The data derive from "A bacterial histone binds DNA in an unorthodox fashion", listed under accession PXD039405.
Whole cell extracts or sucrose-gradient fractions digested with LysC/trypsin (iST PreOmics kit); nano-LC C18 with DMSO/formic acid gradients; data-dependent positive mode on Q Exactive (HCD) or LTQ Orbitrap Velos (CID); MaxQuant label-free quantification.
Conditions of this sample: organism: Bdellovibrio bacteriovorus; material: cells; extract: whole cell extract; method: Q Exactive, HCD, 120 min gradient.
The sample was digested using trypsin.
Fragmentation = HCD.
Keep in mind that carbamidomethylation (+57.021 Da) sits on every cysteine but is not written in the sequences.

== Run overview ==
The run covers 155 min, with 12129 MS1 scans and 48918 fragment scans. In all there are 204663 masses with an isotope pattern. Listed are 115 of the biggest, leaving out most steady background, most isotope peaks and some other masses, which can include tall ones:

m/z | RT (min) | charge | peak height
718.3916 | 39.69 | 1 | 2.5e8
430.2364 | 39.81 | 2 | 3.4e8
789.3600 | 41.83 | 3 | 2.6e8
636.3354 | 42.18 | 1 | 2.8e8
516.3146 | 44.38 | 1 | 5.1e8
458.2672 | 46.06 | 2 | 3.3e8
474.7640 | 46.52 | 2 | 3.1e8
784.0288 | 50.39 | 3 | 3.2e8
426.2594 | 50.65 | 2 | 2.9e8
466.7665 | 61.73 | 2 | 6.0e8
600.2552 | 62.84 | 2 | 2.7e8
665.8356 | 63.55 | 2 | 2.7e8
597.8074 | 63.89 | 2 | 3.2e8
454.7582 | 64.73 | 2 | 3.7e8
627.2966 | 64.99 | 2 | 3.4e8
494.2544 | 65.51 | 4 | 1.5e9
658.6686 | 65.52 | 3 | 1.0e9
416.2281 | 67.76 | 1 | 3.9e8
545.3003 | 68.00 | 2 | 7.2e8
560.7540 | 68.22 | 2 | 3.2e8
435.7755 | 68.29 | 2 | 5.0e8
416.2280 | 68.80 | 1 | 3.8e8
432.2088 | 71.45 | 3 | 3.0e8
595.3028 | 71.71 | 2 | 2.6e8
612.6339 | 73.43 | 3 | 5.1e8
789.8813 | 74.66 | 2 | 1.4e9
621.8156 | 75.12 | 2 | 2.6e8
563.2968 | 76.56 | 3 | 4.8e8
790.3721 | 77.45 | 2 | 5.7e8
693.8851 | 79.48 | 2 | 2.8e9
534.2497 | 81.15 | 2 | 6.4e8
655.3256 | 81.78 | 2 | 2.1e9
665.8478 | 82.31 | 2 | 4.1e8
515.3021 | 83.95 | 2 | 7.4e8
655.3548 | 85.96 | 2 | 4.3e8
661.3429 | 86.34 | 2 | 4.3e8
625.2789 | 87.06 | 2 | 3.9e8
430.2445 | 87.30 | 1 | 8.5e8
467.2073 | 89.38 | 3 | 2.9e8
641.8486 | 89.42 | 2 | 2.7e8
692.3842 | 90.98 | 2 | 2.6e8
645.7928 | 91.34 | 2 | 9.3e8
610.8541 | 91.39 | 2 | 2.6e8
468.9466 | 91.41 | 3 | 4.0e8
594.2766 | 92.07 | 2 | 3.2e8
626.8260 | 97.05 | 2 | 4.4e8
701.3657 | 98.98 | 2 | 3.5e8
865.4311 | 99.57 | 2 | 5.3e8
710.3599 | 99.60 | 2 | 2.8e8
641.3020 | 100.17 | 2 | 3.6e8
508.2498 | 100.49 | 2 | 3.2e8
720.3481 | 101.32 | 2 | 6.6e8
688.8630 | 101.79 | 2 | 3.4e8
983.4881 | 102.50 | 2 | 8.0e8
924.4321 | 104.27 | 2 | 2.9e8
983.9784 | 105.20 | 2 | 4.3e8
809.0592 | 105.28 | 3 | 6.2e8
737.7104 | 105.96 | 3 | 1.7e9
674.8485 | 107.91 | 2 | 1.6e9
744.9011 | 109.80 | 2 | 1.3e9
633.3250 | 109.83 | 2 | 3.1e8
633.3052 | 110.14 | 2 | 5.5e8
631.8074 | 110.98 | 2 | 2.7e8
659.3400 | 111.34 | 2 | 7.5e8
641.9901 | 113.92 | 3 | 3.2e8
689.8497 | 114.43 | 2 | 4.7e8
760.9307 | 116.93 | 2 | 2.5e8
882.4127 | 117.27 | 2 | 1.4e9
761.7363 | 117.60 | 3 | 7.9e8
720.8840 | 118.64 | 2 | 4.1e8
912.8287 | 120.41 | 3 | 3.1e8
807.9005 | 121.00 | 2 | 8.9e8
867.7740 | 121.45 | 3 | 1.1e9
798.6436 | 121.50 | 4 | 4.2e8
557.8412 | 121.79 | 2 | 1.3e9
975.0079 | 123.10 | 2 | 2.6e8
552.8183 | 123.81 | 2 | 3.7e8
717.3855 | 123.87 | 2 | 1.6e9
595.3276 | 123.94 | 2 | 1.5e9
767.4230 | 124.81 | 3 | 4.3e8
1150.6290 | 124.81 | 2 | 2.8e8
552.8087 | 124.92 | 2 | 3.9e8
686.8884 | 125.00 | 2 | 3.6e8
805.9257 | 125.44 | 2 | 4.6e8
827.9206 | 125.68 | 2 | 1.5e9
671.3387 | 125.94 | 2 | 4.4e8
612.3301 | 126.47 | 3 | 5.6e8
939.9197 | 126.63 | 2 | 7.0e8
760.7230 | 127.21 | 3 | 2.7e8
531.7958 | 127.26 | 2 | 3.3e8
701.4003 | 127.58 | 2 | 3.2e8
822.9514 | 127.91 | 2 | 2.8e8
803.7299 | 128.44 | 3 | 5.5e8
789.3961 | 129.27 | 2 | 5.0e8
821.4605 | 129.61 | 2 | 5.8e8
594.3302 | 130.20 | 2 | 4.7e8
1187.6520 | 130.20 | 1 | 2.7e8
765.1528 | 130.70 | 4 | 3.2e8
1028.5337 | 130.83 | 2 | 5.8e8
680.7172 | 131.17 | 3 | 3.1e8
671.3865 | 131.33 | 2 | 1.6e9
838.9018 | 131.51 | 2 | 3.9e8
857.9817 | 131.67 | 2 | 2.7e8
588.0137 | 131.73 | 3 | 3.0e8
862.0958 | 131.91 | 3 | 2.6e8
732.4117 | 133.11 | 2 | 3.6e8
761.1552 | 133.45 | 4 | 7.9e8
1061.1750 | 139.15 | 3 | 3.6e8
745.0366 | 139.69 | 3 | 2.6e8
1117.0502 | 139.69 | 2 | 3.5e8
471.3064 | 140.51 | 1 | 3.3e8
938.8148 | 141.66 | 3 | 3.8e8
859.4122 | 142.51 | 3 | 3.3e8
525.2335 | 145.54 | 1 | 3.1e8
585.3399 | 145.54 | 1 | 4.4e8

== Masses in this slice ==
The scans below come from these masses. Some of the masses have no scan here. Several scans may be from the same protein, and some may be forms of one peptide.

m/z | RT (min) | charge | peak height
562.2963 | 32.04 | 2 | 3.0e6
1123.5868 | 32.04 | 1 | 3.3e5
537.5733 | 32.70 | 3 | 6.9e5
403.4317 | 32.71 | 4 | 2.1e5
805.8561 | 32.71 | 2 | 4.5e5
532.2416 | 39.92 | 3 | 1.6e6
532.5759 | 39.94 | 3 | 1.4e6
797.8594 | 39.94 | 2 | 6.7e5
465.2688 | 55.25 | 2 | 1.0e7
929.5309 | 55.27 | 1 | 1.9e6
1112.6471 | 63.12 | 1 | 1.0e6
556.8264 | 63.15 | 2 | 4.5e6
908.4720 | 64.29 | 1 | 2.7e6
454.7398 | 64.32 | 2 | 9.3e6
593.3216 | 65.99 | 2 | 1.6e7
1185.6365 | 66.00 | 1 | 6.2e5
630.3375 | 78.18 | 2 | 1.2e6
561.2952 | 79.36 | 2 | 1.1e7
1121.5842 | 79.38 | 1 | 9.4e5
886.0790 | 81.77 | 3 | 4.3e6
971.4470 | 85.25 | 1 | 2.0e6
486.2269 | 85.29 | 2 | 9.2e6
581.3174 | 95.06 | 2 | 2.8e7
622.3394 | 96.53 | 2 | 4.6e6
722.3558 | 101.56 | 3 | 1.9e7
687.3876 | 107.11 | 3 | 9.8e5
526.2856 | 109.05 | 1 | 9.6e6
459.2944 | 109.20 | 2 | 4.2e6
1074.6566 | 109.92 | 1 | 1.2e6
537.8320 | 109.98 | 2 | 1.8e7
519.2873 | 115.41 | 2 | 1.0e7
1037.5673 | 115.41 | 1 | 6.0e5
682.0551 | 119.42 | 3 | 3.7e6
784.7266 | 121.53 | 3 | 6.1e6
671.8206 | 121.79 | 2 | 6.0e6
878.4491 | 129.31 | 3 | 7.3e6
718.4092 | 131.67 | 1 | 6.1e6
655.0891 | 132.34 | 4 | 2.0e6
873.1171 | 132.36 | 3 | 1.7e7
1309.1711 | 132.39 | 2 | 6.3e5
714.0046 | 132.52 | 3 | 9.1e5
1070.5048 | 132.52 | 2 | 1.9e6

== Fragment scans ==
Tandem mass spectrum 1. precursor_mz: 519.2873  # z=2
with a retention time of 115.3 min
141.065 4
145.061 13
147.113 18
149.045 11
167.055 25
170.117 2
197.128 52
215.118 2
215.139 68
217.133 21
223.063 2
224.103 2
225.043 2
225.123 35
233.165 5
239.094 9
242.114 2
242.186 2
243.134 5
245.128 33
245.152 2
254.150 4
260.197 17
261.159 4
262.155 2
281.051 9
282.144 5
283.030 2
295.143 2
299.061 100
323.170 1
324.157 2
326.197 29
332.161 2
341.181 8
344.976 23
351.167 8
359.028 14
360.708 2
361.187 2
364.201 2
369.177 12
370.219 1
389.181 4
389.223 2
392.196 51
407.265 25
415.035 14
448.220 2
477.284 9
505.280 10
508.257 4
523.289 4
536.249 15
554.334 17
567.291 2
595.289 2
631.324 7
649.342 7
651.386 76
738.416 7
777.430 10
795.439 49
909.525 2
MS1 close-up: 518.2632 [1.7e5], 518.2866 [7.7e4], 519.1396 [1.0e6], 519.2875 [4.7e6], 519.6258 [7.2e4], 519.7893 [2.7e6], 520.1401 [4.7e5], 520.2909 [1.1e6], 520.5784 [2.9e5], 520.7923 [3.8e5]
Ion assignments:
147.11 → y1 +K
260.20 → y2 +I
407.27 → y3 +F
554.33 → y4 +F
651.39 → y5 +P
326.20 → y5^2
738.42 → y6 +S
795.44 → y7 +G
243.13 → b2 +EL
242.19 → y2-H2O
360.71 → y6-H2O^2
777.43 → y7-H2O
389.22 → y7-H2O^2
225.12 → b2-H2O
282.14 → b3-H2O
369.18 → b4-H2O
215.14 → a2
145.06 → internal GS
217.13 → internal PF-CO
224.10 → internal GSP-H2O
233.17 → internal FI-CO
242.11 → internal GSP
245.13 → internal PF
261.16 → internal FI
295.14 → internal FF
332.16 → internal SPF
389.18 → internal GSPF
392.20 → internal PFF
505.28 → internal PFFI
Proposed peptide: ELGSPFFIK
Reliability: confident, 99%
Source protein: D-alanine--D-alanine ligase (ddl, Q6MQ94)

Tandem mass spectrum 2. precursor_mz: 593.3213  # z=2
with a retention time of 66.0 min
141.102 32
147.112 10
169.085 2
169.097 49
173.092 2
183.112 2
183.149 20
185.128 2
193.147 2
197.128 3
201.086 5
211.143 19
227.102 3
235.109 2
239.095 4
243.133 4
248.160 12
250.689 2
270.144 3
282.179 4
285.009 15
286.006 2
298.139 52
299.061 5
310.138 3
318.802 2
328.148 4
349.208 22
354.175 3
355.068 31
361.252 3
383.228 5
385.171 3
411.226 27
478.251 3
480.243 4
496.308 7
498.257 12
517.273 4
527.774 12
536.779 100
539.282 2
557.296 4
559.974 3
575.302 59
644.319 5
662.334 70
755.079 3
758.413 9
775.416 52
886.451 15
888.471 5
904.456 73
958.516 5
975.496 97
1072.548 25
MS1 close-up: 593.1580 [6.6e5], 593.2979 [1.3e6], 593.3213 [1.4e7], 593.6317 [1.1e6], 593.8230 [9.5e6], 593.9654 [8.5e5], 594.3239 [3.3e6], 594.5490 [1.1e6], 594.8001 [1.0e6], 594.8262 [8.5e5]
Ion assignments:
147.11 → y1 +K
248.16 → y2 +T
349.21 → y3 +T
478.25 → y4 +E
575.30 → y5 +P
662.33 → y6 +S
775.42 → y7 +L
904.46 → y8 +E
975.50 → y9 +A
1072.55 → y10 +P
536.78 → y10^2
211.14 → b2 +IP
282.18 → b3 +A
411.23 → b4 +E
557.30 → y5-H2O
644.32 → y6-H2O
886.45 → y8-H2O
527.77 → y10-H2O^2
183.15 → a2
383.23 → a4
141.10 → internal PA-CO
169.10 → internal PA
173.09 → internal AE-CO
201.09 → internal AE
227.10 → internal PE
243.13 → internal EL
298.14 → internal PAE
310.14 → internal PET-H2O
328.15 → internal PET
498.26 → internal PAELS
Proposed peptide: IPAELSPETTK
Reliability: confident, 99%
Source protein: D-alanine--D-alanine ligase (ddl, Q6MQ94)

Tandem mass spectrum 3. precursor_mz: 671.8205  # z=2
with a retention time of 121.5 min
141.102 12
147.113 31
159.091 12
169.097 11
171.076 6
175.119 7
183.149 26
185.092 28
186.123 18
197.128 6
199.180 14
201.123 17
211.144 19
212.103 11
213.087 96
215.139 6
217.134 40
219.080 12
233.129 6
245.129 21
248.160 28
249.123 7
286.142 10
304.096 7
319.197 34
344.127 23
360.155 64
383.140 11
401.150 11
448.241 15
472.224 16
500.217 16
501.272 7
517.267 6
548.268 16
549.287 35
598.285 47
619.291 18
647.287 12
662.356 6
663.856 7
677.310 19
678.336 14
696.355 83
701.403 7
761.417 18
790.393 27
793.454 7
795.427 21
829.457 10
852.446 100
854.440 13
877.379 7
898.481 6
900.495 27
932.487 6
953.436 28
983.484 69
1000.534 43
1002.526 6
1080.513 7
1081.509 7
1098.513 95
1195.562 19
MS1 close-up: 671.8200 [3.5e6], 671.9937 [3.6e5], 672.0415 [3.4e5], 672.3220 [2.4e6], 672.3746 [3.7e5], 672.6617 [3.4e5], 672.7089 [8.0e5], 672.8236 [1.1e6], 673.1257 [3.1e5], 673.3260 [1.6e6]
Ion assignments:
147.11 → y1 +K
248.16 → y2 +T
319.20 → y3 +A
448.24 → y4 +E
549.29 → y5 +T
696.36 → y6 +F
795.43 → y7 +V
852.45 → y8 +G
983.48 → y9 +M
1098.51 → y10 +D
1195.56 → y11 +P
598.29 → y11^2
245.13 → b2 +FP
360.16 → b3 +D
647.29 → b6 +MGV
1080.51 → y10-H2O
217.13 → a2
619.29 → a6
185.09 → internal PD-CO
213.09 → internal PD
249.12 → internal FT
304.10 → internal DMG
344.13 → internal PDM
401.15 → internal PDMG
500.22 → internal PDMGV
1081.51 → y10-H2O M+1
Proposed peptide: FPDMGVFTEATK
Reliability: confident, 99%
Source protein: D-alanine--D-alanine ligase (ddl, Q6MQ94)

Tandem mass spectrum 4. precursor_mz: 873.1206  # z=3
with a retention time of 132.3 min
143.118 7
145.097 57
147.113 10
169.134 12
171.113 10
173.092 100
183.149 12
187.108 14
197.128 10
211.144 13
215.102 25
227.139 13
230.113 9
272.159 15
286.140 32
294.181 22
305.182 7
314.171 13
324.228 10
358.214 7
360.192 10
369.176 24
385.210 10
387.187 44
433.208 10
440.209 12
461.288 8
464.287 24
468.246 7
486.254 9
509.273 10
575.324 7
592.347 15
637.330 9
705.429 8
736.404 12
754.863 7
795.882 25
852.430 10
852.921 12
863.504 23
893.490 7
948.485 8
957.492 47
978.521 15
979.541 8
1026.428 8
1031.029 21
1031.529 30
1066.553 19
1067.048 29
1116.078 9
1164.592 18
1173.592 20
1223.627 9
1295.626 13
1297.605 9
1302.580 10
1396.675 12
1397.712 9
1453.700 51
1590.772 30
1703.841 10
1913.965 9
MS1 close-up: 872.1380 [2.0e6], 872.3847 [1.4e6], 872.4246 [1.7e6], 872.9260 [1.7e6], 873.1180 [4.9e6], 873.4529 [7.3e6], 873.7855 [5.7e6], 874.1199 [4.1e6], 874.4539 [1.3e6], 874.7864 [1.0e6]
Ion assignments:
147.11 → y1 +K
294.18 → y2 +F
464.29 → y4 +GL
592.35 → y5 +Q
705.43 → y6 +I
863.50 → y8 +GT
978.52 → y9 +D
1164.59 → y11 +GE
1295.63 → y12 +M
1396.68 → y13 +T
1453.70 → y14 +G
1590.77 → y15 +H
795.88 → y15^2
1703.84 → y16 +L
852.43 → y16^2
1913.97 → y18 +PI
957.49 → y18^2
1031.03 → y19^2 +F
1066.55 → y20^2 +A
1116.08 → y21^2 +V
1173.59 → y22^2 +D
173.09 → b2 +TA
272.16 → b3 +V
387.19 → b4 +D
486.25 → b5 +V
575.32 → y5-NH3
948.49 → y18-H2O^2
369.18 → b4-H2O
468.25 → b5-H2O
145.10 → a2
143.12 → internal AV-CO
171.11 → internal AV
183.15 → internal PI-CO
187.11 → internal VD-CO
211.14 → internal PI
215.10 → internal VD
286.14 → internal AVD
314.17 → internal VDV
324.23 → internal PIL
358.21 → internal FPI
385.21 → internal AVDV
433.21 → internal DVAF
461.29 → internal PILH
1031.53 → y19^2 M+1
1067.05 → y20^2 M+1
Proposed peptide: TAVDVAFPILHGTMGEDGTIQGLFK
Reliability: fairly confident, 90%
Source protein: D-alanine--D-alanine ligase (ddl, Q6MQ94)

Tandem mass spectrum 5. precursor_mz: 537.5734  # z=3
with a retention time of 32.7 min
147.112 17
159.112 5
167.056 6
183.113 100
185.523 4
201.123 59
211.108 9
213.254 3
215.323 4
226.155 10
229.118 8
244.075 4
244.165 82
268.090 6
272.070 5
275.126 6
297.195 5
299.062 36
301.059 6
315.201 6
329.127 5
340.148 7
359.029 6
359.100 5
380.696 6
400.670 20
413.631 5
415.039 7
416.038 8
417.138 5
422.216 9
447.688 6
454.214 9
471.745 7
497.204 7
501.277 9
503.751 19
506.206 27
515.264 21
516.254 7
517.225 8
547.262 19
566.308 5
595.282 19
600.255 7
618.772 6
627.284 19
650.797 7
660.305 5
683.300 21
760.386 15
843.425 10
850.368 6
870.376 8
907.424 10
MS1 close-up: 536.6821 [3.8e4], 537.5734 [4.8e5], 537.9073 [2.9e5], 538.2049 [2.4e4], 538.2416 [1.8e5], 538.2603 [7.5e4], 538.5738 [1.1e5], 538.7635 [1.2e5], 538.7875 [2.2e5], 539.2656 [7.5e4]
Ion assignments:
147.11 → y1 +K
244.17 → y2 +P
315.20 → y3 +A
566.31 → y5 +NH
760.39 → y7 +GH
380.70 → y7^2
907.42 → y8 +M[Oxidation]
454.21 → y8^2
503.75 → y9^2 +V
547.26 → y10^2 +S
627.28 → y11^2 +C
229.12 → b2 +EV
226.16 → y2-H2O
297.20 → y3-H2O
843.43 → y8-CH4SO
422.22 → y8-CH4SO^2
515.26 → y10-CH4SO^2
595.28 → y11-CH4SO^2
618.77 → y11-NH3^2
683.30 → y12-NH3^2
211.11 → b2-H2O
340.15 → b3-H2O
201.12 → a2
Proposed peptide: EVECSVM[Oxidation]GHNHAPK
Reliability: confident, 99%
Source protein: D-alanine--D-alanine ligase (ddl, Q6MQ94)

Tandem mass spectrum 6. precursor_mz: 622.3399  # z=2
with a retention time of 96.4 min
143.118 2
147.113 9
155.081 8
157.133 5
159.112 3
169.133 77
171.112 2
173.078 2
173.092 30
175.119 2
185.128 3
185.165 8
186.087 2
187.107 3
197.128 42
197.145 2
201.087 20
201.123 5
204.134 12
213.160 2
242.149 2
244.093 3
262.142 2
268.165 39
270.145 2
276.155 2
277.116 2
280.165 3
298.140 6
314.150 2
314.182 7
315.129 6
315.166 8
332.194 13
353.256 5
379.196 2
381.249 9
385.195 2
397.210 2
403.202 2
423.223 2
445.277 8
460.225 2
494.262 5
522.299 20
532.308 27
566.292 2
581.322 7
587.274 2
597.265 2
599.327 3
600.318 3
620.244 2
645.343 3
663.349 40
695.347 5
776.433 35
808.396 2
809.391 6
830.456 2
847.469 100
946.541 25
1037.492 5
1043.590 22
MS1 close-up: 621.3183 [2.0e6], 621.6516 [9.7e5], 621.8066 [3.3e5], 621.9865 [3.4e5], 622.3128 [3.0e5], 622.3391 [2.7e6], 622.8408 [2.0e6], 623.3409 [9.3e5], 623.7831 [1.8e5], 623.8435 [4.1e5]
Ion assignments:
147.11 → y1 +K
204.13 → y2 +G
332.19 → y3 +Q
445.28 → y4 +L
532.31 → y5 +S
663.35 → y6 +M
776.43 → y7 +L
847.47 → y8 +A
946.54 → y9 +V
1043.59 → y10 +P
522.30 → y10^2
201.09 → b2 +AE
298.14 → b3 +P
397.21 → b4 +V
187.11 → y2-NH3
314.18 → y3-H2O
315.17 → y3-NH3
645.34 → y6-H2O
379.20 → b4-H2O
173.09 → a2
270.15 → a3
143.12 → internal VA-CO
157.13 → internal AL-CO
169.13 → internal PV-CO
171.11 → internal VA
185.13 → internal AL
186.09 → internal QG
197.13 → internal PV
201.12 → internal SL
242.15 → internal LQ
268.17 → internal PVA
381.25 → internal PVAL
403.20 → internal ALMS
460.23 → internal MSLQ
Proposed peptide: AEPVALMSLQGK
Reliability: confident, 99%
Source protein: D-alanine--D-alanine ligase (ddl, Q6MQ94)

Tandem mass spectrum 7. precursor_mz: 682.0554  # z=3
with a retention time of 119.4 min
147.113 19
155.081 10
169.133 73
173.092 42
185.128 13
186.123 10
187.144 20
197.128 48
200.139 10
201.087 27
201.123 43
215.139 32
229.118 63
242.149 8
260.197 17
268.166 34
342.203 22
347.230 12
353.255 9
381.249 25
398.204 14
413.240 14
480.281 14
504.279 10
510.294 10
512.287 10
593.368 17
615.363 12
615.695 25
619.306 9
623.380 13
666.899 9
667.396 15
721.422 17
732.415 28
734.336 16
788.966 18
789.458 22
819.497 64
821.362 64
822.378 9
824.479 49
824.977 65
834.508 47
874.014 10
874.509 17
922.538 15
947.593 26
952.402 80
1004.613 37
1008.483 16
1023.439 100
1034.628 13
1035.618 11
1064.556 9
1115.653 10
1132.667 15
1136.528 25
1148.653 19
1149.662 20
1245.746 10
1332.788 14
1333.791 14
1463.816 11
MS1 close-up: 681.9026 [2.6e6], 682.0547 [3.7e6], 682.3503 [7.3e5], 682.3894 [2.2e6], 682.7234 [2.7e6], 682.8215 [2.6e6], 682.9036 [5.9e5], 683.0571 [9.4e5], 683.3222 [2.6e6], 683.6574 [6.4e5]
Relative to scan 6, this peptide measures about 800.48 Da heavier. Recurring here: scan 6's b2 and y1. Shifted by that mass: scan 6's y2 to 1004.61 (y9 here), y3 to 1132.67 (y10 here), y4 to 1245.75 (y11 here), y5 to 1332.79 (y12 here), y6 to 1463.82 (y13 here).
Ion assignments:
147.11 → y1 +K
260.20 → y2 +L
347.23 → y3 +S
510.29 → y4 +Y
623.38 → y5 +L
819.50 → y7 +PV
947.59 → y8 +K
1004.61 → y9 +G
1132.67 → y10 +Q
1245.75 → y11 +L
1332.79 → y12 +S
666.90 → y12^2
1463.82 → y13 +M
732.42 → y13^2
788.97 → y14^2 +L
824.48 → y15^2 +A
874.01 → y16^2 +V
922.54 → y17^2 +P
615.36 → y17^3
201.09 → b2 +AE
1115.65 → y10-NH3
173.09 → a2
268.17 → internal PVA
381.25 → internal PVAL
512.29 → internal PVALM
615.70 → y17^3 M+1
667.40 → y12^2 M+1
824.98 → y15^2 M+1
874.51 → y16^2 M+1
1333.79 → y12 M+1
Proposed peptide: AEPVALMSLQGKPVLYSLK
Reliability: confident, 99%
Source protein: D-alanine--D-alanine ligase (ddl, Q6MQ94)
Further peaks fit a co-eluting peptide: LTNSIIQLGYLK, 2+, precursor 681.90. Ions: b2 215.14, y4 480.28, y5 593.37, y6 721.42, y7 834.51, y9 1034.63

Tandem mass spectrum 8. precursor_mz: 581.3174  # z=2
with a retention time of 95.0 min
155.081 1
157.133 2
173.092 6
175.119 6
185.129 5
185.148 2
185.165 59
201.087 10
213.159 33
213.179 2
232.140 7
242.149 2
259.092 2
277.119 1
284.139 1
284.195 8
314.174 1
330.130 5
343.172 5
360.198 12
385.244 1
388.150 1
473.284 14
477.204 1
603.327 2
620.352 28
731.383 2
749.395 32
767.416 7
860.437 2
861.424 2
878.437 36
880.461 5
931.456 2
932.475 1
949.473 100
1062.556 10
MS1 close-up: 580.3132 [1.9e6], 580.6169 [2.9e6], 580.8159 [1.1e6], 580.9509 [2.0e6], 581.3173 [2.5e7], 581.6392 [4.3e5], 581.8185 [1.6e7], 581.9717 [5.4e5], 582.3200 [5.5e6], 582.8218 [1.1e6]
Ion assignments:
175.12 → y1 +R
232.14 → y2 +G
360.20 → y3 +Q
473.28 → y4 +I
620.35 → y5 +F
749.40 → y6 +E
878.44 → y7 +E
949.47 → y8 +A
1062.56 → y9 +L
213.16 → b2 +VL
284.20 → b3 +A
343.17 → y3-NH3
603.33 → y5-NH3
731.38 → y6-H2O
931.46 → y8-H2O
185.17 → a2
157.13 → internal LA-CO
173.09 → internal AE-CO
185.13 → internal LA
201.09 → internal AE
242.15 → internal IQ
259.09 → internal EE
277.12 → internal EF
330.13 → internal AEE
Proposed peptide: VLAEEFIQGR
Reliability: confident, 99%
Source protein: D-alanine--D-alanine ligase (ddl, Q6MQ94)

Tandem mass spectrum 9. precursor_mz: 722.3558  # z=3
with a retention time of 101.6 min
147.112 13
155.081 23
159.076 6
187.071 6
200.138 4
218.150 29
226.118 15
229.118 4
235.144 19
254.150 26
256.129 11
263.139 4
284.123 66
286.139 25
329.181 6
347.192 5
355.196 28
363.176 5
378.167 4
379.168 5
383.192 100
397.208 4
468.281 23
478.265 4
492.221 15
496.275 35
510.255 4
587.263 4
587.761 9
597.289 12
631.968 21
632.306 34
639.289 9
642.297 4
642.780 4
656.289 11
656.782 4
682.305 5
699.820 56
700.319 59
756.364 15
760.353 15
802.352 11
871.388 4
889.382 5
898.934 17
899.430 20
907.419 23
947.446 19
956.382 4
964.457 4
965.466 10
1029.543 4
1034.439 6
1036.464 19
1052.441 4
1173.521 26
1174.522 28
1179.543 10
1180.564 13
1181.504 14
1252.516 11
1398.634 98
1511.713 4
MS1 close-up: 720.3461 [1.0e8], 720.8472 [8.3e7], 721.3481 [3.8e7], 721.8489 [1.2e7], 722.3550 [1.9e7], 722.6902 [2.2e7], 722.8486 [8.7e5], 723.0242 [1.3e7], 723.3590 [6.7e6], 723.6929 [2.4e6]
Ion assignments:
147.11 → y1 +K
218.15 → y2 +A
347.19 → y3 +E
510.26 → y4 +Y
597.29 → y5 +S
760.35 → y6 +Y
907.42 → y7 +F
1036.46 → y8 +E
1173.52 → y9 +H
587.26 → y9^2
1398.63 → y11 +PQ
699.82 → y11^2
1511.71 → y12 +I
756.36 → y12^2
898.93 → y15^2 +GEV
947.45 → y16^2 +P
631.97 → y16^3
159.08 → b2 +AS
200.14 → y2-H2O
329.18 → y3-H2O
642.78 → y10-NH3^2
254.15 → b3-H2O
965.47 → b17-H2O^2
284.12 → internal PGE
286.14 → internal GEV
355.20 → internal SLPG
363.18 → internal PQH
383.19 → internal PGEV
397.21 → internal LPGE
492.22 → internal PQHE
496.28 → internal PGEVI
639.29 → internal PQHEF
802.35 → internal PQHEFY
632.31 → y16^3 M+1
700.32 → y11^2 M+1
899.43 → y15^2 M+1
1174.52 → y9 M+1
Proposed peptide: ASLPGEVIPQHEFYSYEAK
Reliability: confident, 99%
Source protein: D-alanine--D-alanine ligase (ddl, Q6MQ94)

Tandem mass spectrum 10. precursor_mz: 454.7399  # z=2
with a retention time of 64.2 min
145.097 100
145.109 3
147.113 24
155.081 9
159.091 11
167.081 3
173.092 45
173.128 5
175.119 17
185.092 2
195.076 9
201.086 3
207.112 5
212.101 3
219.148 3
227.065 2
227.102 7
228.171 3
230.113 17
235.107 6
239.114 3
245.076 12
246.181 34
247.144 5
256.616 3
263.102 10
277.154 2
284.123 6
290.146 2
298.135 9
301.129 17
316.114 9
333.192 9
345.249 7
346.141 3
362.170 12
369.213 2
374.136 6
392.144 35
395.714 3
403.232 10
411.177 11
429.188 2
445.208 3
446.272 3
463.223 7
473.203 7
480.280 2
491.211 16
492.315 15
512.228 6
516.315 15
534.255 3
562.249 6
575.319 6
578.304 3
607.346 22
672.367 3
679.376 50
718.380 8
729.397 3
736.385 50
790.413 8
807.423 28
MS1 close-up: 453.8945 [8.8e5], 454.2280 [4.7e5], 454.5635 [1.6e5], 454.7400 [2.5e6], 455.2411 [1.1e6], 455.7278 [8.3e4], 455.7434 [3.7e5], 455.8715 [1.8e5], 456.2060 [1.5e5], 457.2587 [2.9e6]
Ion assignments:
147.11 → y1 +K
246.18 → y2 +V
345.25 → y3 +V
492.32 → y4 +F
607.35 → y5 +D
736.39 → y6 +E
807.42 → y7 +A
173.09 → b2 +TA
228.17 → y2-H2O
718.38 → y6-H2O
155.08 → b2-H2O
284.12 → b3-H2O
145.10 → a2
201.09 → internal AE
219.15 → internal FV-CO
227.07 → internal ED-H2O
235.11 → internal DF-CO
245.08 → internal ED
247.14 → internal FV
263.10 → internal DF
316.11 → internal AED
362.17 → internal DFV
374.14 → internal EDF-H2O
392.14 → internal EDF
491.21 → internal EDFV
Proposed peptide: TAEDFVVK
Reliability: confident, 99%
Source protein: D-alanine--D-alanine ligase (ddl, Q6MQ94)

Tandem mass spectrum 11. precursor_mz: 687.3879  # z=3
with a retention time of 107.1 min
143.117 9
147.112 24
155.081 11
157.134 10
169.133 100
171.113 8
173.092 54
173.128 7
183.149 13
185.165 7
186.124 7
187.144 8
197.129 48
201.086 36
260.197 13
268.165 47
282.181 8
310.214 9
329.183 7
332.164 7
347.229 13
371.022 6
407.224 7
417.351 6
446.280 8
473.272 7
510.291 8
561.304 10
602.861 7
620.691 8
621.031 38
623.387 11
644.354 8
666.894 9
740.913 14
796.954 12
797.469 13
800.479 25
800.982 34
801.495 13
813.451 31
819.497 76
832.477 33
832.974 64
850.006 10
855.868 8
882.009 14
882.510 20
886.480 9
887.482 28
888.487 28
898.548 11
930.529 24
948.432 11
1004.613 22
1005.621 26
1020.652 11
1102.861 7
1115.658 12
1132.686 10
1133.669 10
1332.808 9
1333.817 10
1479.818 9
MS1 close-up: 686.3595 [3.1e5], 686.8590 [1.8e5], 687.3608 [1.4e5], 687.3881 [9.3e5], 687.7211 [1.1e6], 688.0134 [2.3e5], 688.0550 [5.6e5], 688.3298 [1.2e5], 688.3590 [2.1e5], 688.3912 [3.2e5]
Compared with scan 7, this peptide measures about 16.00 Da heavier. Shared peaks include scan 7's y2, y3, y4, y7, y9, y10, y12 and y12^2. Moved by the same mass, divided by the ion's charge: that scan's y13 to 1479.82, y14^2 to 796.95, y15^2 to 832.48, y16^2 to 882.01, y17^2 to 930.53.
Ion assignments:
147.11 → y1 +K
260.20 → y2 +L
347.23 → y3 +S
510.29 → y4 +Y
819.50 → y7 +PVL
1004.61 → y9 +GK
1132.69 → y10 +Q
1332.81 → y12 +SL
666.89 → y12^2
1479.82 → y13 +M[Oxidation]
796.95 → y14^2 +L
832.48 → y15^2 +A
882.01 → y16^2 +V
930.53 → y17^2 +P
620.69 → y17^3
201.09 → b2 +AE
801.50 → y7-H2O
1115.66 → y10-NH3
800.48 → y15-CH4SO^2
850.01 → y16-CH4SO^2
173.09 → a2
268.17 → internal PVA
310.21 → internal PVL
329.18 → internal SLQ
332.16 → internal ALM[Oxidation]
473.27 → internal PVLY
800.98 → y15-CH4SO^2 M+1
832.97 → y15^2 M+1
882.51 → y16^2 M+1
1005.62 → y9 M+1
1333.82 → y12 M+1
Proposed peptide: AEPVALM[Oxidation]SLQGKPVLYSLK
Reliability: confident, 99%
Source protein: D-alanine--D-alanine ligase (ddl, Q6MQ94)

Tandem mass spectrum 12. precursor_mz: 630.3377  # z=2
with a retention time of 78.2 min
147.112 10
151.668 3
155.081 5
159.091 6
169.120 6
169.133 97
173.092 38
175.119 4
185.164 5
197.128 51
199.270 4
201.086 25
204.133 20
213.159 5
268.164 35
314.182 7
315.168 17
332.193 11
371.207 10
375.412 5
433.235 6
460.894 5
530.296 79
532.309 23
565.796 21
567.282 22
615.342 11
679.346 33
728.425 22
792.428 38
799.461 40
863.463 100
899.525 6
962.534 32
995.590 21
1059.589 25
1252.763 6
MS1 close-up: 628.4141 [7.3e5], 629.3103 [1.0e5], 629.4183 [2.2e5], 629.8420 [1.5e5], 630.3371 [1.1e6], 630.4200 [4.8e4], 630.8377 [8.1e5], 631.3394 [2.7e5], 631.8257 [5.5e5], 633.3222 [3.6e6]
Relative to scan 6, this peptide measures about 16.00 Da heavier. Recurring here: scan 6's b2, y1, y2, y3 and y5. Moved by the same mass: that scan's y6 to 679.35, y7 to 792.43, y8 to 863.46, y9 to 962.53, y10 to 1059.59.
Ion assignments:
147.11 → y1 +K
204.13 → y2 +G
332.19 → y3 +Q
532.31 → y5 +SL
679.35 → y6 +M[Oxidation]
792.43 → y7 +L
863.46 → y8 +A
962.53 → y9 +V
1059.59 → y10 +P
530.30 → y10^2
201.09 → b2 +AE
314.18 → y3-H2O
315.17 → y3-NH3
615.34 → y6-CH4SO
728.43 → y7-CH4SO
995.59 → y10-CH4SO
173.09 → a2
169.13 → internal PV-CO
197.13 → internal PV
268.16 → internal PVA
Proposed peptide: AEPVALM[Oxidation]SLQGK
Reliability: confident, 99%
Source protein: D-alanine--D-alanine ligase (ddl, Q6MQ94)

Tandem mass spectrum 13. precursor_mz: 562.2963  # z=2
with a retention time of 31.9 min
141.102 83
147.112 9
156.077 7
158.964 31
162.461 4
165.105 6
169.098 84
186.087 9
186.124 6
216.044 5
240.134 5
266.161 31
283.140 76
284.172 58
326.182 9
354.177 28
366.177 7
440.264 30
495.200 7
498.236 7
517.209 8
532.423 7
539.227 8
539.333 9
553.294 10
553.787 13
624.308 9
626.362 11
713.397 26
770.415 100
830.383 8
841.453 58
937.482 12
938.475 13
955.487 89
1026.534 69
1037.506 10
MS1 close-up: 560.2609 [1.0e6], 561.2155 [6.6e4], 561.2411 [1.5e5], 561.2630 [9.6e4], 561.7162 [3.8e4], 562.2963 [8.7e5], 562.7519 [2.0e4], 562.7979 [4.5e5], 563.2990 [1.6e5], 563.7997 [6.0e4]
Ion assignments:
147.11 → y1 +K
284.17 → y2 +H
440.26 → y4 +GV
539.33 → y5 +V
626.36 → y6 +S
713.40 → y7 +S
770.42 → y8 +G
841.45 → y9 +A
955.49 → y10 +N
1026.53 → y11 +A
169.10 → b2 +PA
283.14 → b3 +N
354.18 → b4 +A
498.24 → b6 +GS
266.16 → y2-H2O
937.48 → y10-H2O
938.48 → y10-NH3
141.10 → a2
326.18 → a4
553.29 → parent-H2O^2
553.79 → parent-NH3^2
186.09 → internal AN
Proposed peptide: PANAGSSVGVHK
Reliability: confident, 99%
Source protein: D-alanine--D-alanine ligase (ddl, Q6MQ94)

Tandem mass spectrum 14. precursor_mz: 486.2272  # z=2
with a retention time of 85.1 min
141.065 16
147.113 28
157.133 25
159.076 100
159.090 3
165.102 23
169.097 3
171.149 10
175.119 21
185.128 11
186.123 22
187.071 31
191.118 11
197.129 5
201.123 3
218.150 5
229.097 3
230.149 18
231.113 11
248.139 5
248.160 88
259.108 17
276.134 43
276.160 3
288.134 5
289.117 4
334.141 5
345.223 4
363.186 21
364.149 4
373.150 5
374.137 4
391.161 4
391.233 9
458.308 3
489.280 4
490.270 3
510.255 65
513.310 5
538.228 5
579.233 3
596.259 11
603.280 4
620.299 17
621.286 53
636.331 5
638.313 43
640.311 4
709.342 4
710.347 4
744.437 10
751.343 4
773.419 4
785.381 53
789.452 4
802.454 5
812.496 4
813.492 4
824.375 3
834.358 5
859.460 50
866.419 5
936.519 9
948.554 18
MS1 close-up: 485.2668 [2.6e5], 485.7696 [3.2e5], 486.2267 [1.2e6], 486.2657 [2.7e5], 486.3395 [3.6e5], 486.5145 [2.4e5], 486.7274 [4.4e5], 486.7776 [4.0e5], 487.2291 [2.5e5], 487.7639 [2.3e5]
Ion assignments:
147.11 → y1 +K
248.16 → y2 +T
363.19 → y3 +D
510.26 → y4 +F
638.31 → y5 +Q
785.38 → y6 +F
187.07 → b2 +DA
334.14 → b3 +F
230.15 → y2-H2O
620.30 → y5-H2O
621.29 → y5-NH3
159.08 → a2
248.14 → internal FQ-CO
276.13 → internal FQ
364.15 → internal FDT
391.16 → internal QFD
538.23 → internal FQFD
Proposed peptide: DAFQFDTK
Reliability: confident, 99%
Source protein: D-alanine--D-alanine ligase (ddl, Q6MQ94)

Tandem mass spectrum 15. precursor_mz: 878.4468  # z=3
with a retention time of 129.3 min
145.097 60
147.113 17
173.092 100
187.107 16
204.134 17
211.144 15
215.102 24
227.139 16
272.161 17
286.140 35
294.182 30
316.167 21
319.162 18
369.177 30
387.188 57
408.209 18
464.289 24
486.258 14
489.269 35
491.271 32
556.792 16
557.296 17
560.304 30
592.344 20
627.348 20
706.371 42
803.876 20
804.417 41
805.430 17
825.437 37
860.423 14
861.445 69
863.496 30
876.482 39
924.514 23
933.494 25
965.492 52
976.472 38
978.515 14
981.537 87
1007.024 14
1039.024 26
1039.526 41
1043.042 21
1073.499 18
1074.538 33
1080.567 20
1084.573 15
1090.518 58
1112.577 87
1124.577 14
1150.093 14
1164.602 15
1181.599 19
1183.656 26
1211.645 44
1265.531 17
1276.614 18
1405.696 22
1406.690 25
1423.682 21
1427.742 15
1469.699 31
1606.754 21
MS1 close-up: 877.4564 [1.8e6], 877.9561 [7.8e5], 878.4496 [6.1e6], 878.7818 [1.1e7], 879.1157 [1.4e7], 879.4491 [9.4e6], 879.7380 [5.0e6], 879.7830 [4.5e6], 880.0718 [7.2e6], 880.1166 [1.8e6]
Against scan 4, this peptide measures about 15.98 Da heavier. Shared peaks include scan 4's b5, y1, y2, y4, y5, y8, y9 and y11. Shifted by that mass, divided by the ion's charge: that scan's y14 to 1469.70, y15 to 1606.75, y15^2 to 803.88, y16^2 to 860.42, y18^2 to 965.49.
Ion assignments:
147.11 → y1 +K
294.18 → y2 +F
204.13 → y3^2 +L
464.29 → y4 +G
592.34 → y5 +Q
863.50 → y8 +GTI
978.52 → y9 +D
1164.60 → y11 +GE
1469.70 → y14 +GTM[Oxidation]
1606.75 → y15 +H
803.88 → y15^2
860.42 → y16^2 +L
965.49 → y18^2 +PI
1039.02 → y19^2 +F
1074.54 → y20^2 +A
1181.60 → y22^2 +DV
173.09 → b2 +TA
272.16 → b3 +V
387.19 → b4 +D
486.26 → b5 +V
557.30 → b6 +A
1405.70 → y14-CH4SO
933.49 → y18-CH4SO^2
1007.02 → y19-CH4SO^2
369.18 → b4-H2O
145.10 → a2
286.14 → internal AVD
316.17 → internal AFP
1039.53 → y19^2 M+1
1406.69 → y14-CH4SO M+1
Proposed peptide: TAVDVAFPILHGTM[Oxidation]GEDGTIQGLFK
Reliability: confident, 99%
Source protein: D-alanine--D-alanine ligase (ddl, Q6MQ94)

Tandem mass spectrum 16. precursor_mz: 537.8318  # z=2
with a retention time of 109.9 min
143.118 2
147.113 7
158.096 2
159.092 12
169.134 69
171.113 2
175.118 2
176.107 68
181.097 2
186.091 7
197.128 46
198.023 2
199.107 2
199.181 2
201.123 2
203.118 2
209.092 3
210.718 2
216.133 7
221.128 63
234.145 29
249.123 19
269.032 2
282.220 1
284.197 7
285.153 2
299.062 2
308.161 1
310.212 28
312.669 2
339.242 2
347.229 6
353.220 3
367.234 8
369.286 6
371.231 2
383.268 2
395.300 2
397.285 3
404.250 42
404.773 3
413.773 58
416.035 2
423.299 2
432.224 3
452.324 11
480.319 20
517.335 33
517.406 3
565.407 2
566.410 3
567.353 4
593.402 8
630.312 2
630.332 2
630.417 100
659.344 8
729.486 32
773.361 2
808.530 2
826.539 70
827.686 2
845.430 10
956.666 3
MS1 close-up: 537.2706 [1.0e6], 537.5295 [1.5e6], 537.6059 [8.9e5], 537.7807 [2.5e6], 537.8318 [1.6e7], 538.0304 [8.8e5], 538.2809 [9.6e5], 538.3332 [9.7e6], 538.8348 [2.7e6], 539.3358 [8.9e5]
Ion assignments:
147.11 → y1 +K
234.15 → y2 +S
347.23 → y3 +I
404.25 → y4 +G
517.34 → y5 +I
630.42 → y6 +L
729.49 → y7 +V
826.54 → y8 +P
413.77 → y8^2
249.12 → b2 +FT
216.13 → y2-H2O
808.53 → y8-H2O
221.13 → a2
143.12 → internal IG-CO
169.13 → internal PV-CO
171.11 → internal IG
181.10 → internal TP-H2O
197.13 → internal PV
199.11 → internal TP
201.12 → internal IS
284.20 → internal LIG
310.21 → internal PVL
371.23 → internal IGIS
383.27 → internal VLIG
423.30 → internal PVLI
480.32 → internal PVLIG
593.40 → internal PVLIGI
Proposed peptide: FTPVLIGISK
Reliability: confident, 99%
Source protein: D-alanine--D-alanine ligase (ddl, Q6MQ94)

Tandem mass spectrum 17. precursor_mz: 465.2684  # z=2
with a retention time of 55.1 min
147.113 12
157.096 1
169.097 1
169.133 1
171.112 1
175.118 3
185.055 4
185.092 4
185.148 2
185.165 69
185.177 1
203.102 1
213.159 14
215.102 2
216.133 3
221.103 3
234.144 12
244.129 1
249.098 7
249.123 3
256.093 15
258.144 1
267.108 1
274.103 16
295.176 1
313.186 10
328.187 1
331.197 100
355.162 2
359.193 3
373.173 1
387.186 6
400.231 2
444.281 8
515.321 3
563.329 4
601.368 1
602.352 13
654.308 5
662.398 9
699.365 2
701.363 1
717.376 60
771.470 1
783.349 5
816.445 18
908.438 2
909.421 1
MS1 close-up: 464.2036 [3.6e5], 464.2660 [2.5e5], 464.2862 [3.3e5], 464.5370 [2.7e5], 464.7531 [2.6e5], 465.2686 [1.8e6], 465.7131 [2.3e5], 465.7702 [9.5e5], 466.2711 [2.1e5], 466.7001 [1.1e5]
Ion assignments:
147.11 → y1 +K
234.14 → y2 +S
331.20 → y3 +P
444.28 → y4 +L
515.32 → y5 +A
602.35 → y6 +S
717.38 → y7 +D
359.19 → y7^2
816.45 → y8 +V
213.16 → b2 +IV
328.19 → b3 +D
216.13 → y2-H2O
313.19 → y3-H2O
699.37 → y7-H2O
185.17 → a2
157.10 → internal PS-CO
185.09 → internal PS
215.10 → internal VD
256.09 → internal DSA-H2O
274.10 → internal DSA
373.17 → internal VDSA
387.19 → internal DSAL
Proposed peptide: IVDSALPSK
Reliability: confident, 99%
Source protein: D-alanine--D-alanine ligase (ddl, Q6MQ94)

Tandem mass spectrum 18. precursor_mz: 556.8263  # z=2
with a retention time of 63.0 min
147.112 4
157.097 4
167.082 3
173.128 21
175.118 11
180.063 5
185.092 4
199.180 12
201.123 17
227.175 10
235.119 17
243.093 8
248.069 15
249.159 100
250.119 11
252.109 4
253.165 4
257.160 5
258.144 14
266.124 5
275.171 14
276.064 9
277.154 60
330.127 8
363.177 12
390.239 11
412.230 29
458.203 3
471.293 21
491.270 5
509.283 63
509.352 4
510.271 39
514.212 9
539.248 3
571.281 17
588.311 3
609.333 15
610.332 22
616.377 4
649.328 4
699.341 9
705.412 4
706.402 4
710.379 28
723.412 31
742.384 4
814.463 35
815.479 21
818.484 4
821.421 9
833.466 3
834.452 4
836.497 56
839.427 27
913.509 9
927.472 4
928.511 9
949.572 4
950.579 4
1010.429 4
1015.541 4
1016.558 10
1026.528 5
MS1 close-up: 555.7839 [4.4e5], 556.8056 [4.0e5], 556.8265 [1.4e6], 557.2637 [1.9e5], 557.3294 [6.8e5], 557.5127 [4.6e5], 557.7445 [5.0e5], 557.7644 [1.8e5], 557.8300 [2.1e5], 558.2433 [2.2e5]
Ion assignments:
147.11 → y1 +K
275.17 → y2 +Q
412.23 → y3 +H
509.28 → y4 +P
610.33 → y5 +T
723.41 → y6 +L
836.50 → y7 +L
949.57 → y8 +L
277.15 → b2 +YL
390.24 → b3 +L
257.16 → y2-H2O
258.14 → y2-NH3
491.27 → y4-H2O
818.48 → y7-H2O
249.16 → a2
199.18 → internal LL-CO
227.18 → internal LL
235.12 → internal PH
266.12 → internal HQ
363.18 → internal PHQ
950.58 → y8 M+1
Proposed peptide: YLLLTPHQK
Reliability: confident, 99%
Source protein: D-alanine--D-alanine ligase (ddl, Q6MQ94)

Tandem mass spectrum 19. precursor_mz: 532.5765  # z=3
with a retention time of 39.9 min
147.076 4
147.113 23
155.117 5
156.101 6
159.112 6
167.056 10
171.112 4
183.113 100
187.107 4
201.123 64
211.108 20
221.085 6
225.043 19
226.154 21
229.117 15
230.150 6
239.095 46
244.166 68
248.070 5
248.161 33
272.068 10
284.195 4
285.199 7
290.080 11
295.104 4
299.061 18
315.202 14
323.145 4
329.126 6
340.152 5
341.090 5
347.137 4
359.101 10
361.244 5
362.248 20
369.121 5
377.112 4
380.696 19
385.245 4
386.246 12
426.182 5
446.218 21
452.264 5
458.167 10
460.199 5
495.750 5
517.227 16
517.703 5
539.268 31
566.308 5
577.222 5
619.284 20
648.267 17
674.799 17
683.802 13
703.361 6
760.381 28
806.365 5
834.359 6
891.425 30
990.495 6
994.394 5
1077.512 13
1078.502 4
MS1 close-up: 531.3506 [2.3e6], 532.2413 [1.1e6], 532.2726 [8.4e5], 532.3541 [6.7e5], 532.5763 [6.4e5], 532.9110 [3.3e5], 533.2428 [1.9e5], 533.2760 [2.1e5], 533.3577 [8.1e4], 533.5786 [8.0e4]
Ion assignments:
147.11 → y1 +K
244.17 → y2 +P
315.20 → y3 +A
452.26 → y4 +H
566.31 → y5 +N
703.36 → y6 +H
760.38 → y7 +G
380.70 → y7^2
891.43 → y8 +M
446.22 → y8^2
990.50 → y9 +V
495.75 → y9^2
1077.51 → y10 +S
539.27 → y10^2
619.28 → y11^2 +C
683.80 → y12^2 +E
229.12 → b2 +EV
226.15 → y2-H2O
674.80 → y12-H2O^2
211.11 → b2-H2O
340.15 → b3-H2O
201.12 → a2
159.11 → internal SV-CO
187.11 → internal SV
248.07 → internal CS
272.07 → internal EC-H2O
290.08 → internal EC
323.15 → internal NHA
329.13 → internal CSV-H2O
347.14 → internal CSV
359.10 → internal ECS-H2O
377.11 → internal ECS
Proposed peptide: EVECSVMGHNHAPK at M+1
Reliability: confident, 99%
Source protein: D-alanine--D-alanine ligase (ddl, Q6MQ94)

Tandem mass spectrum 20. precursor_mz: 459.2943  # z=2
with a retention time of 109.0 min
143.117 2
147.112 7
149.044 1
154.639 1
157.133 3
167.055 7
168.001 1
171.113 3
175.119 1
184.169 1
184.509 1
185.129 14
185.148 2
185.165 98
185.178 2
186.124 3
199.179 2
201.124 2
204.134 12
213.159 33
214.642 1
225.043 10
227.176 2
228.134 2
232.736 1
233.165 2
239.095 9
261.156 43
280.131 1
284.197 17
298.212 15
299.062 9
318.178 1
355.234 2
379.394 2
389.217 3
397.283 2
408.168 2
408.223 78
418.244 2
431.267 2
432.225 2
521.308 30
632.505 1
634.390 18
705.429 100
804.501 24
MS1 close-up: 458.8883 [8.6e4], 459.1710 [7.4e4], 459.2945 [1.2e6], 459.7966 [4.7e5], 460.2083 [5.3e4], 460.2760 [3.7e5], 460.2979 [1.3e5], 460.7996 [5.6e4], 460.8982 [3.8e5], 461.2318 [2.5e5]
Ion assignments:
147.11 → y1 +K
204.13 → y2 +G
261.16 → y3 +G
408.22 → y4 +F
521.31 → y5 +I
634.39 → y6 +L
705.43 → y7 +A
804.50 → y8 +V
213.16 → b2 +IV
284.20 → b3 +A
397.28 → b4 +L
186.12 → y2-H2O
185.17 → a2
143.12 → internal VA-CO
157.13 → internal AL-CO
171.11 → internal VA
185.13 → internal AL
199.18 → internal LI-CO
227.18 → internal LI
298.21 → internal ALI
431.27 → internal LIFG
Proposed peptide: IVALIFGGK
Reliability: confident, 99%
Source protein: D-alanine--D-alanine ligase (ddl, Q6MQ94)

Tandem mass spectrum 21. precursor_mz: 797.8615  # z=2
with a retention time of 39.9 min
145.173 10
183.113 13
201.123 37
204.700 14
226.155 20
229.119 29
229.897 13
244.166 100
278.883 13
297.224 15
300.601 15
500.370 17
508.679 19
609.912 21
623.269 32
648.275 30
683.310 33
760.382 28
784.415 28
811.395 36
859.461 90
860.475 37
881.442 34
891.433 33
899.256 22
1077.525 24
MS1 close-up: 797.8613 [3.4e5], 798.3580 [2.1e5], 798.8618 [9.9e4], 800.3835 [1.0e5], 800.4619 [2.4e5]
Relative to scan 5, this peptide measures about 15.99 Da lighter. Recurring here: that scan's b2, y2 and y7. Shifted by that mass: scan 5's y8 to 891.43.
Ion assignments:
244.17 → y2 +PK
760.38 → y7
891.43 → y8 +M
1077.53 → y10 +SV
229.12 → b2 +EV
226.16 → y2-H2O
201.12 → a2
Proposed peptide: EVECSVMGHNHAPK
Reliability: fairly confident, 90%
Source protein: D-alanine--D-alanine ligase (ddl, Q6MQ94)

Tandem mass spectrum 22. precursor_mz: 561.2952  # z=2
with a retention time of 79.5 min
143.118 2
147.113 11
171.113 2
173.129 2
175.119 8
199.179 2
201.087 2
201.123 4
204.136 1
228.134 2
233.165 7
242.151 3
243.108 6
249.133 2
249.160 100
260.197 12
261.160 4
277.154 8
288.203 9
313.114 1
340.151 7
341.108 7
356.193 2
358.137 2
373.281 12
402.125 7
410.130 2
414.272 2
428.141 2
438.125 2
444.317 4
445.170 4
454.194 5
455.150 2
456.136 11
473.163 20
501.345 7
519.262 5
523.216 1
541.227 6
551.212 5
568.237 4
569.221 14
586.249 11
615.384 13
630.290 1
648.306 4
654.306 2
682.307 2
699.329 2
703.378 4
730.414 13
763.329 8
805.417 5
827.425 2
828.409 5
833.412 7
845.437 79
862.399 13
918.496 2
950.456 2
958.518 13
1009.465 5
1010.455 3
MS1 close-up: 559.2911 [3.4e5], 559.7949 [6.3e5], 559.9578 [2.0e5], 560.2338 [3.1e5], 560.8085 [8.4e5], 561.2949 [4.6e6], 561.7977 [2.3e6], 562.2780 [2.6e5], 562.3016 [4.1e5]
Ion assignments:
147.11 → y1 +K
260.20 → y2 +L
373.28 → y3 +L
444.32 → y4 +A
501.35 → y5 +G
615.38 → y6 +N
730.41 → y7 +D
845.44 → y8 +D
958.52 → y9 +I
277.15 → b2 +YI
862.40 → b8
827.43 → y8-H2O
828.41 → y8-NH3
249.16 → a2
242.15 → internal GAL
243.11 → internal NGA
356.19 → internal NGAL
358.14 → internal DNGA
402.13 → internal DDNG
Proposed peptide: YIDDNGALLK
Reliability: confident, 99%
Source protein: D-alanine--D-alanine ligase (ddl, Q6MQ94)

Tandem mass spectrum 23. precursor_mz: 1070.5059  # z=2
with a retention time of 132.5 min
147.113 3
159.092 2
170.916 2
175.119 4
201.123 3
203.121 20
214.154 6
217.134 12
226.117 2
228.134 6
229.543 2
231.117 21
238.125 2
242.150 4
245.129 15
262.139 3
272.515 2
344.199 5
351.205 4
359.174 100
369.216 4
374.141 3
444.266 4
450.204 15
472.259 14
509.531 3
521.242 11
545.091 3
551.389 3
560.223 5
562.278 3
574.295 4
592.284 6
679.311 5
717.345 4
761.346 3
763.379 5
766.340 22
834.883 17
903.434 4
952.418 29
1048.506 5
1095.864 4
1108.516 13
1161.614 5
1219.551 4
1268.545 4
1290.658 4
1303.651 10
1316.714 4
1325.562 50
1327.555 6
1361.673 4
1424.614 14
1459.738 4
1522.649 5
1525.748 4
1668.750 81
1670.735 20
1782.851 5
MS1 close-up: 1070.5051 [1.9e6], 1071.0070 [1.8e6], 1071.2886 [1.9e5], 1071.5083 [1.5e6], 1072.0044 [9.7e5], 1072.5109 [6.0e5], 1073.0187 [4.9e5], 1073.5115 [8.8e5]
Ion assignments:
147.11 → y1 +K
262.14 → y2 +D
450.20 → y4 +GM
521.24 → y5 +A
592.28 → y6 +A
679.31 → y7 +S
766.34 → y8 +S
952.42 → y9 +W
1108.52 → y11 +GV
1268.55 → y12 +C
1325.56 → y13 +G
1424.61 → y14 +V
1668.75 → y16 +PF
834.88 → y16^2
231.12 → b2 +MV
359.17 → b3 +Q
472.26 → b4 +L
203.12 → a2
444.27 → a4
214.15 → internal QL-CO
217.13 → internal PF-CO
228.13 → internal VQ
242.15 → internal QL
245.13 → internal PF
344.20 → internal PFV
159.09 → immonium W
Proposed peptide: MVQLPFVGCGVWSSAAGMDK
Reliability: confident, 99%
Source protein: D-alanine--D-alanine ligase (ddl, Q6MQ94)

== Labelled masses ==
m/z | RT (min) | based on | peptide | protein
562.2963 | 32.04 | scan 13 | PANAGSSVGVHK | ddl
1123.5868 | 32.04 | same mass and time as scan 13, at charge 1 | PANAGSSVGVHK | ddl
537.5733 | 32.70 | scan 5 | EVECSVM[Oxidation]GHNHAPK | ddl
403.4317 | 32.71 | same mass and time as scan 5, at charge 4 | EVECSVM[Oxidation]GHNHAPK | ddl
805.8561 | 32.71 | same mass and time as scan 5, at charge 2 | EVECSVM[Oxidation]GHNHAPK | ddl
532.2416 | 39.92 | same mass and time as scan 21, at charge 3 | EVECSVMGHNHAPK | ddl
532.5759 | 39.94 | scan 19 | EVECSVMGHNHAPK at M+1 | ddl
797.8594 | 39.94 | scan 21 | EVECSVMGHNHAPK | ddl
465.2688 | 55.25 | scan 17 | IVDSALPSK | ddl
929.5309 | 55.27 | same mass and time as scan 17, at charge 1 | IVDSALPSK | ddl
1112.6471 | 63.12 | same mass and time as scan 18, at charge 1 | YLLLTPHQK | ddl
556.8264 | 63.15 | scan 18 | YLLLTPHQK | ddl
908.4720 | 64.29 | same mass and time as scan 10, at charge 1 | TAEDFVVK | ddl
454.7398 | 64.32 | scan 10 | TAEDFVVK | ddl
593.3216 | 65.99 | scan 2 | IPAELSPETTK | ddl
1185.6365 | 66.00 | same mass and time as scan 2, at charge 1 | IPAELSPETTK | ddl
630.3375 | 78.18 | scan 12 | AEPVALM[Oxidation]SLQGK | ddl
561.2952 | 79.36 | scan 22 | YIDDNGALLK | ddl
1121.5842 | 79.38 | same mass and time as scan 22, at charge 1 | YIDDNGALLK | ddl
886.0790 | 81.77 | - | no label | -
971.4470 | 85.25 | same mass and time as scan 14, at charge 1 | DAFQFDTK | ddl
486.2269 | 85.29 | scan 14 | DAFQFDTK | ddl
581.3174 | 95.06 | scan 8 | VLAEEFIQGR | ddl
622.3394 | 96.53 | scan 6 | AEPVALMSLQGK | ddl
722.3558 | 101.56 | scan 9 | ASLPGEVIPQHEFYSYEAK | ddl
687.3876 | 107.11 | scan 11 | AEPVALM[Oxidation]SLQGKPVLYSLK | ddl
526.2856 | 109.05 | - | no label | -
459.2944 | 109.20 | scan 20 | IVALIFGGK | ddl
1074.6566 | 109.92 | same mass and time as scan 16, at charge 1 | FTPVLIGISK | ddl
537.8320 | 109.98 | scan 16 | FTPVLIGISK | ddl
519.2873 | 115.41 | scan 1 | ELGSPFFIK | ddl
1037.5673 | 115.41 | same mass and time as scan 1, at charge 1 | ELGSPFFIK | ddl
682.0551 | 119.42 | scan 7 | AEPVALMSLQGKPVLYSLK | ddl
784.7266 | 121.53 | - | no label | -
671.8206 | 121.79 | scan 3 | FPDMGVFTEATK | ddl
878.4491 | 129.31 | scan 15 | TAVDVAFPILHGTM[Oxidation]GEDGTIQGLFK | ddl
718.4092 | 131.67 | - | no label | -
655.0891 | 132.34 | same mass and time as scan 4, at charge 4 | TAVDVAFPILHGTMGEDGTIQGLFK | ddl
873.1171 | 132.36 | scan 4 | TAVDVAFPILHGTMGEDGTIQGLFK | ddl
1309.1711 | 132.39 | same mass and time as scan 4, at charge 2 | TAVDVAFPILHGTMGEDGTIQGLFK | ddl
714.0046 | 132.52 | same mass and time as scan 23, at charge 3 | MVQLPFVGCGVWSSAAGMDK | ddl
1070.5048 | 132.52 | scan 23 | MVQLPFVGCGVWSSAAGMDK | ddl

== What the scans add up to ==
- Scans 1, 2, 3, 4, 5, 6, 7, 8, 9, 10, 11, 12, 13, 14, 15, 16, 17, 18, 19, 20, 21, 22 and 23: 18 peptides of D-alanine--D-alanine ligase (ddl, Q6MQ94). These scans cover residues 6-14, 37-46, 53-92, 97-141, 158-166, 175-195, 198-205 and 208-279 of its 365 residues.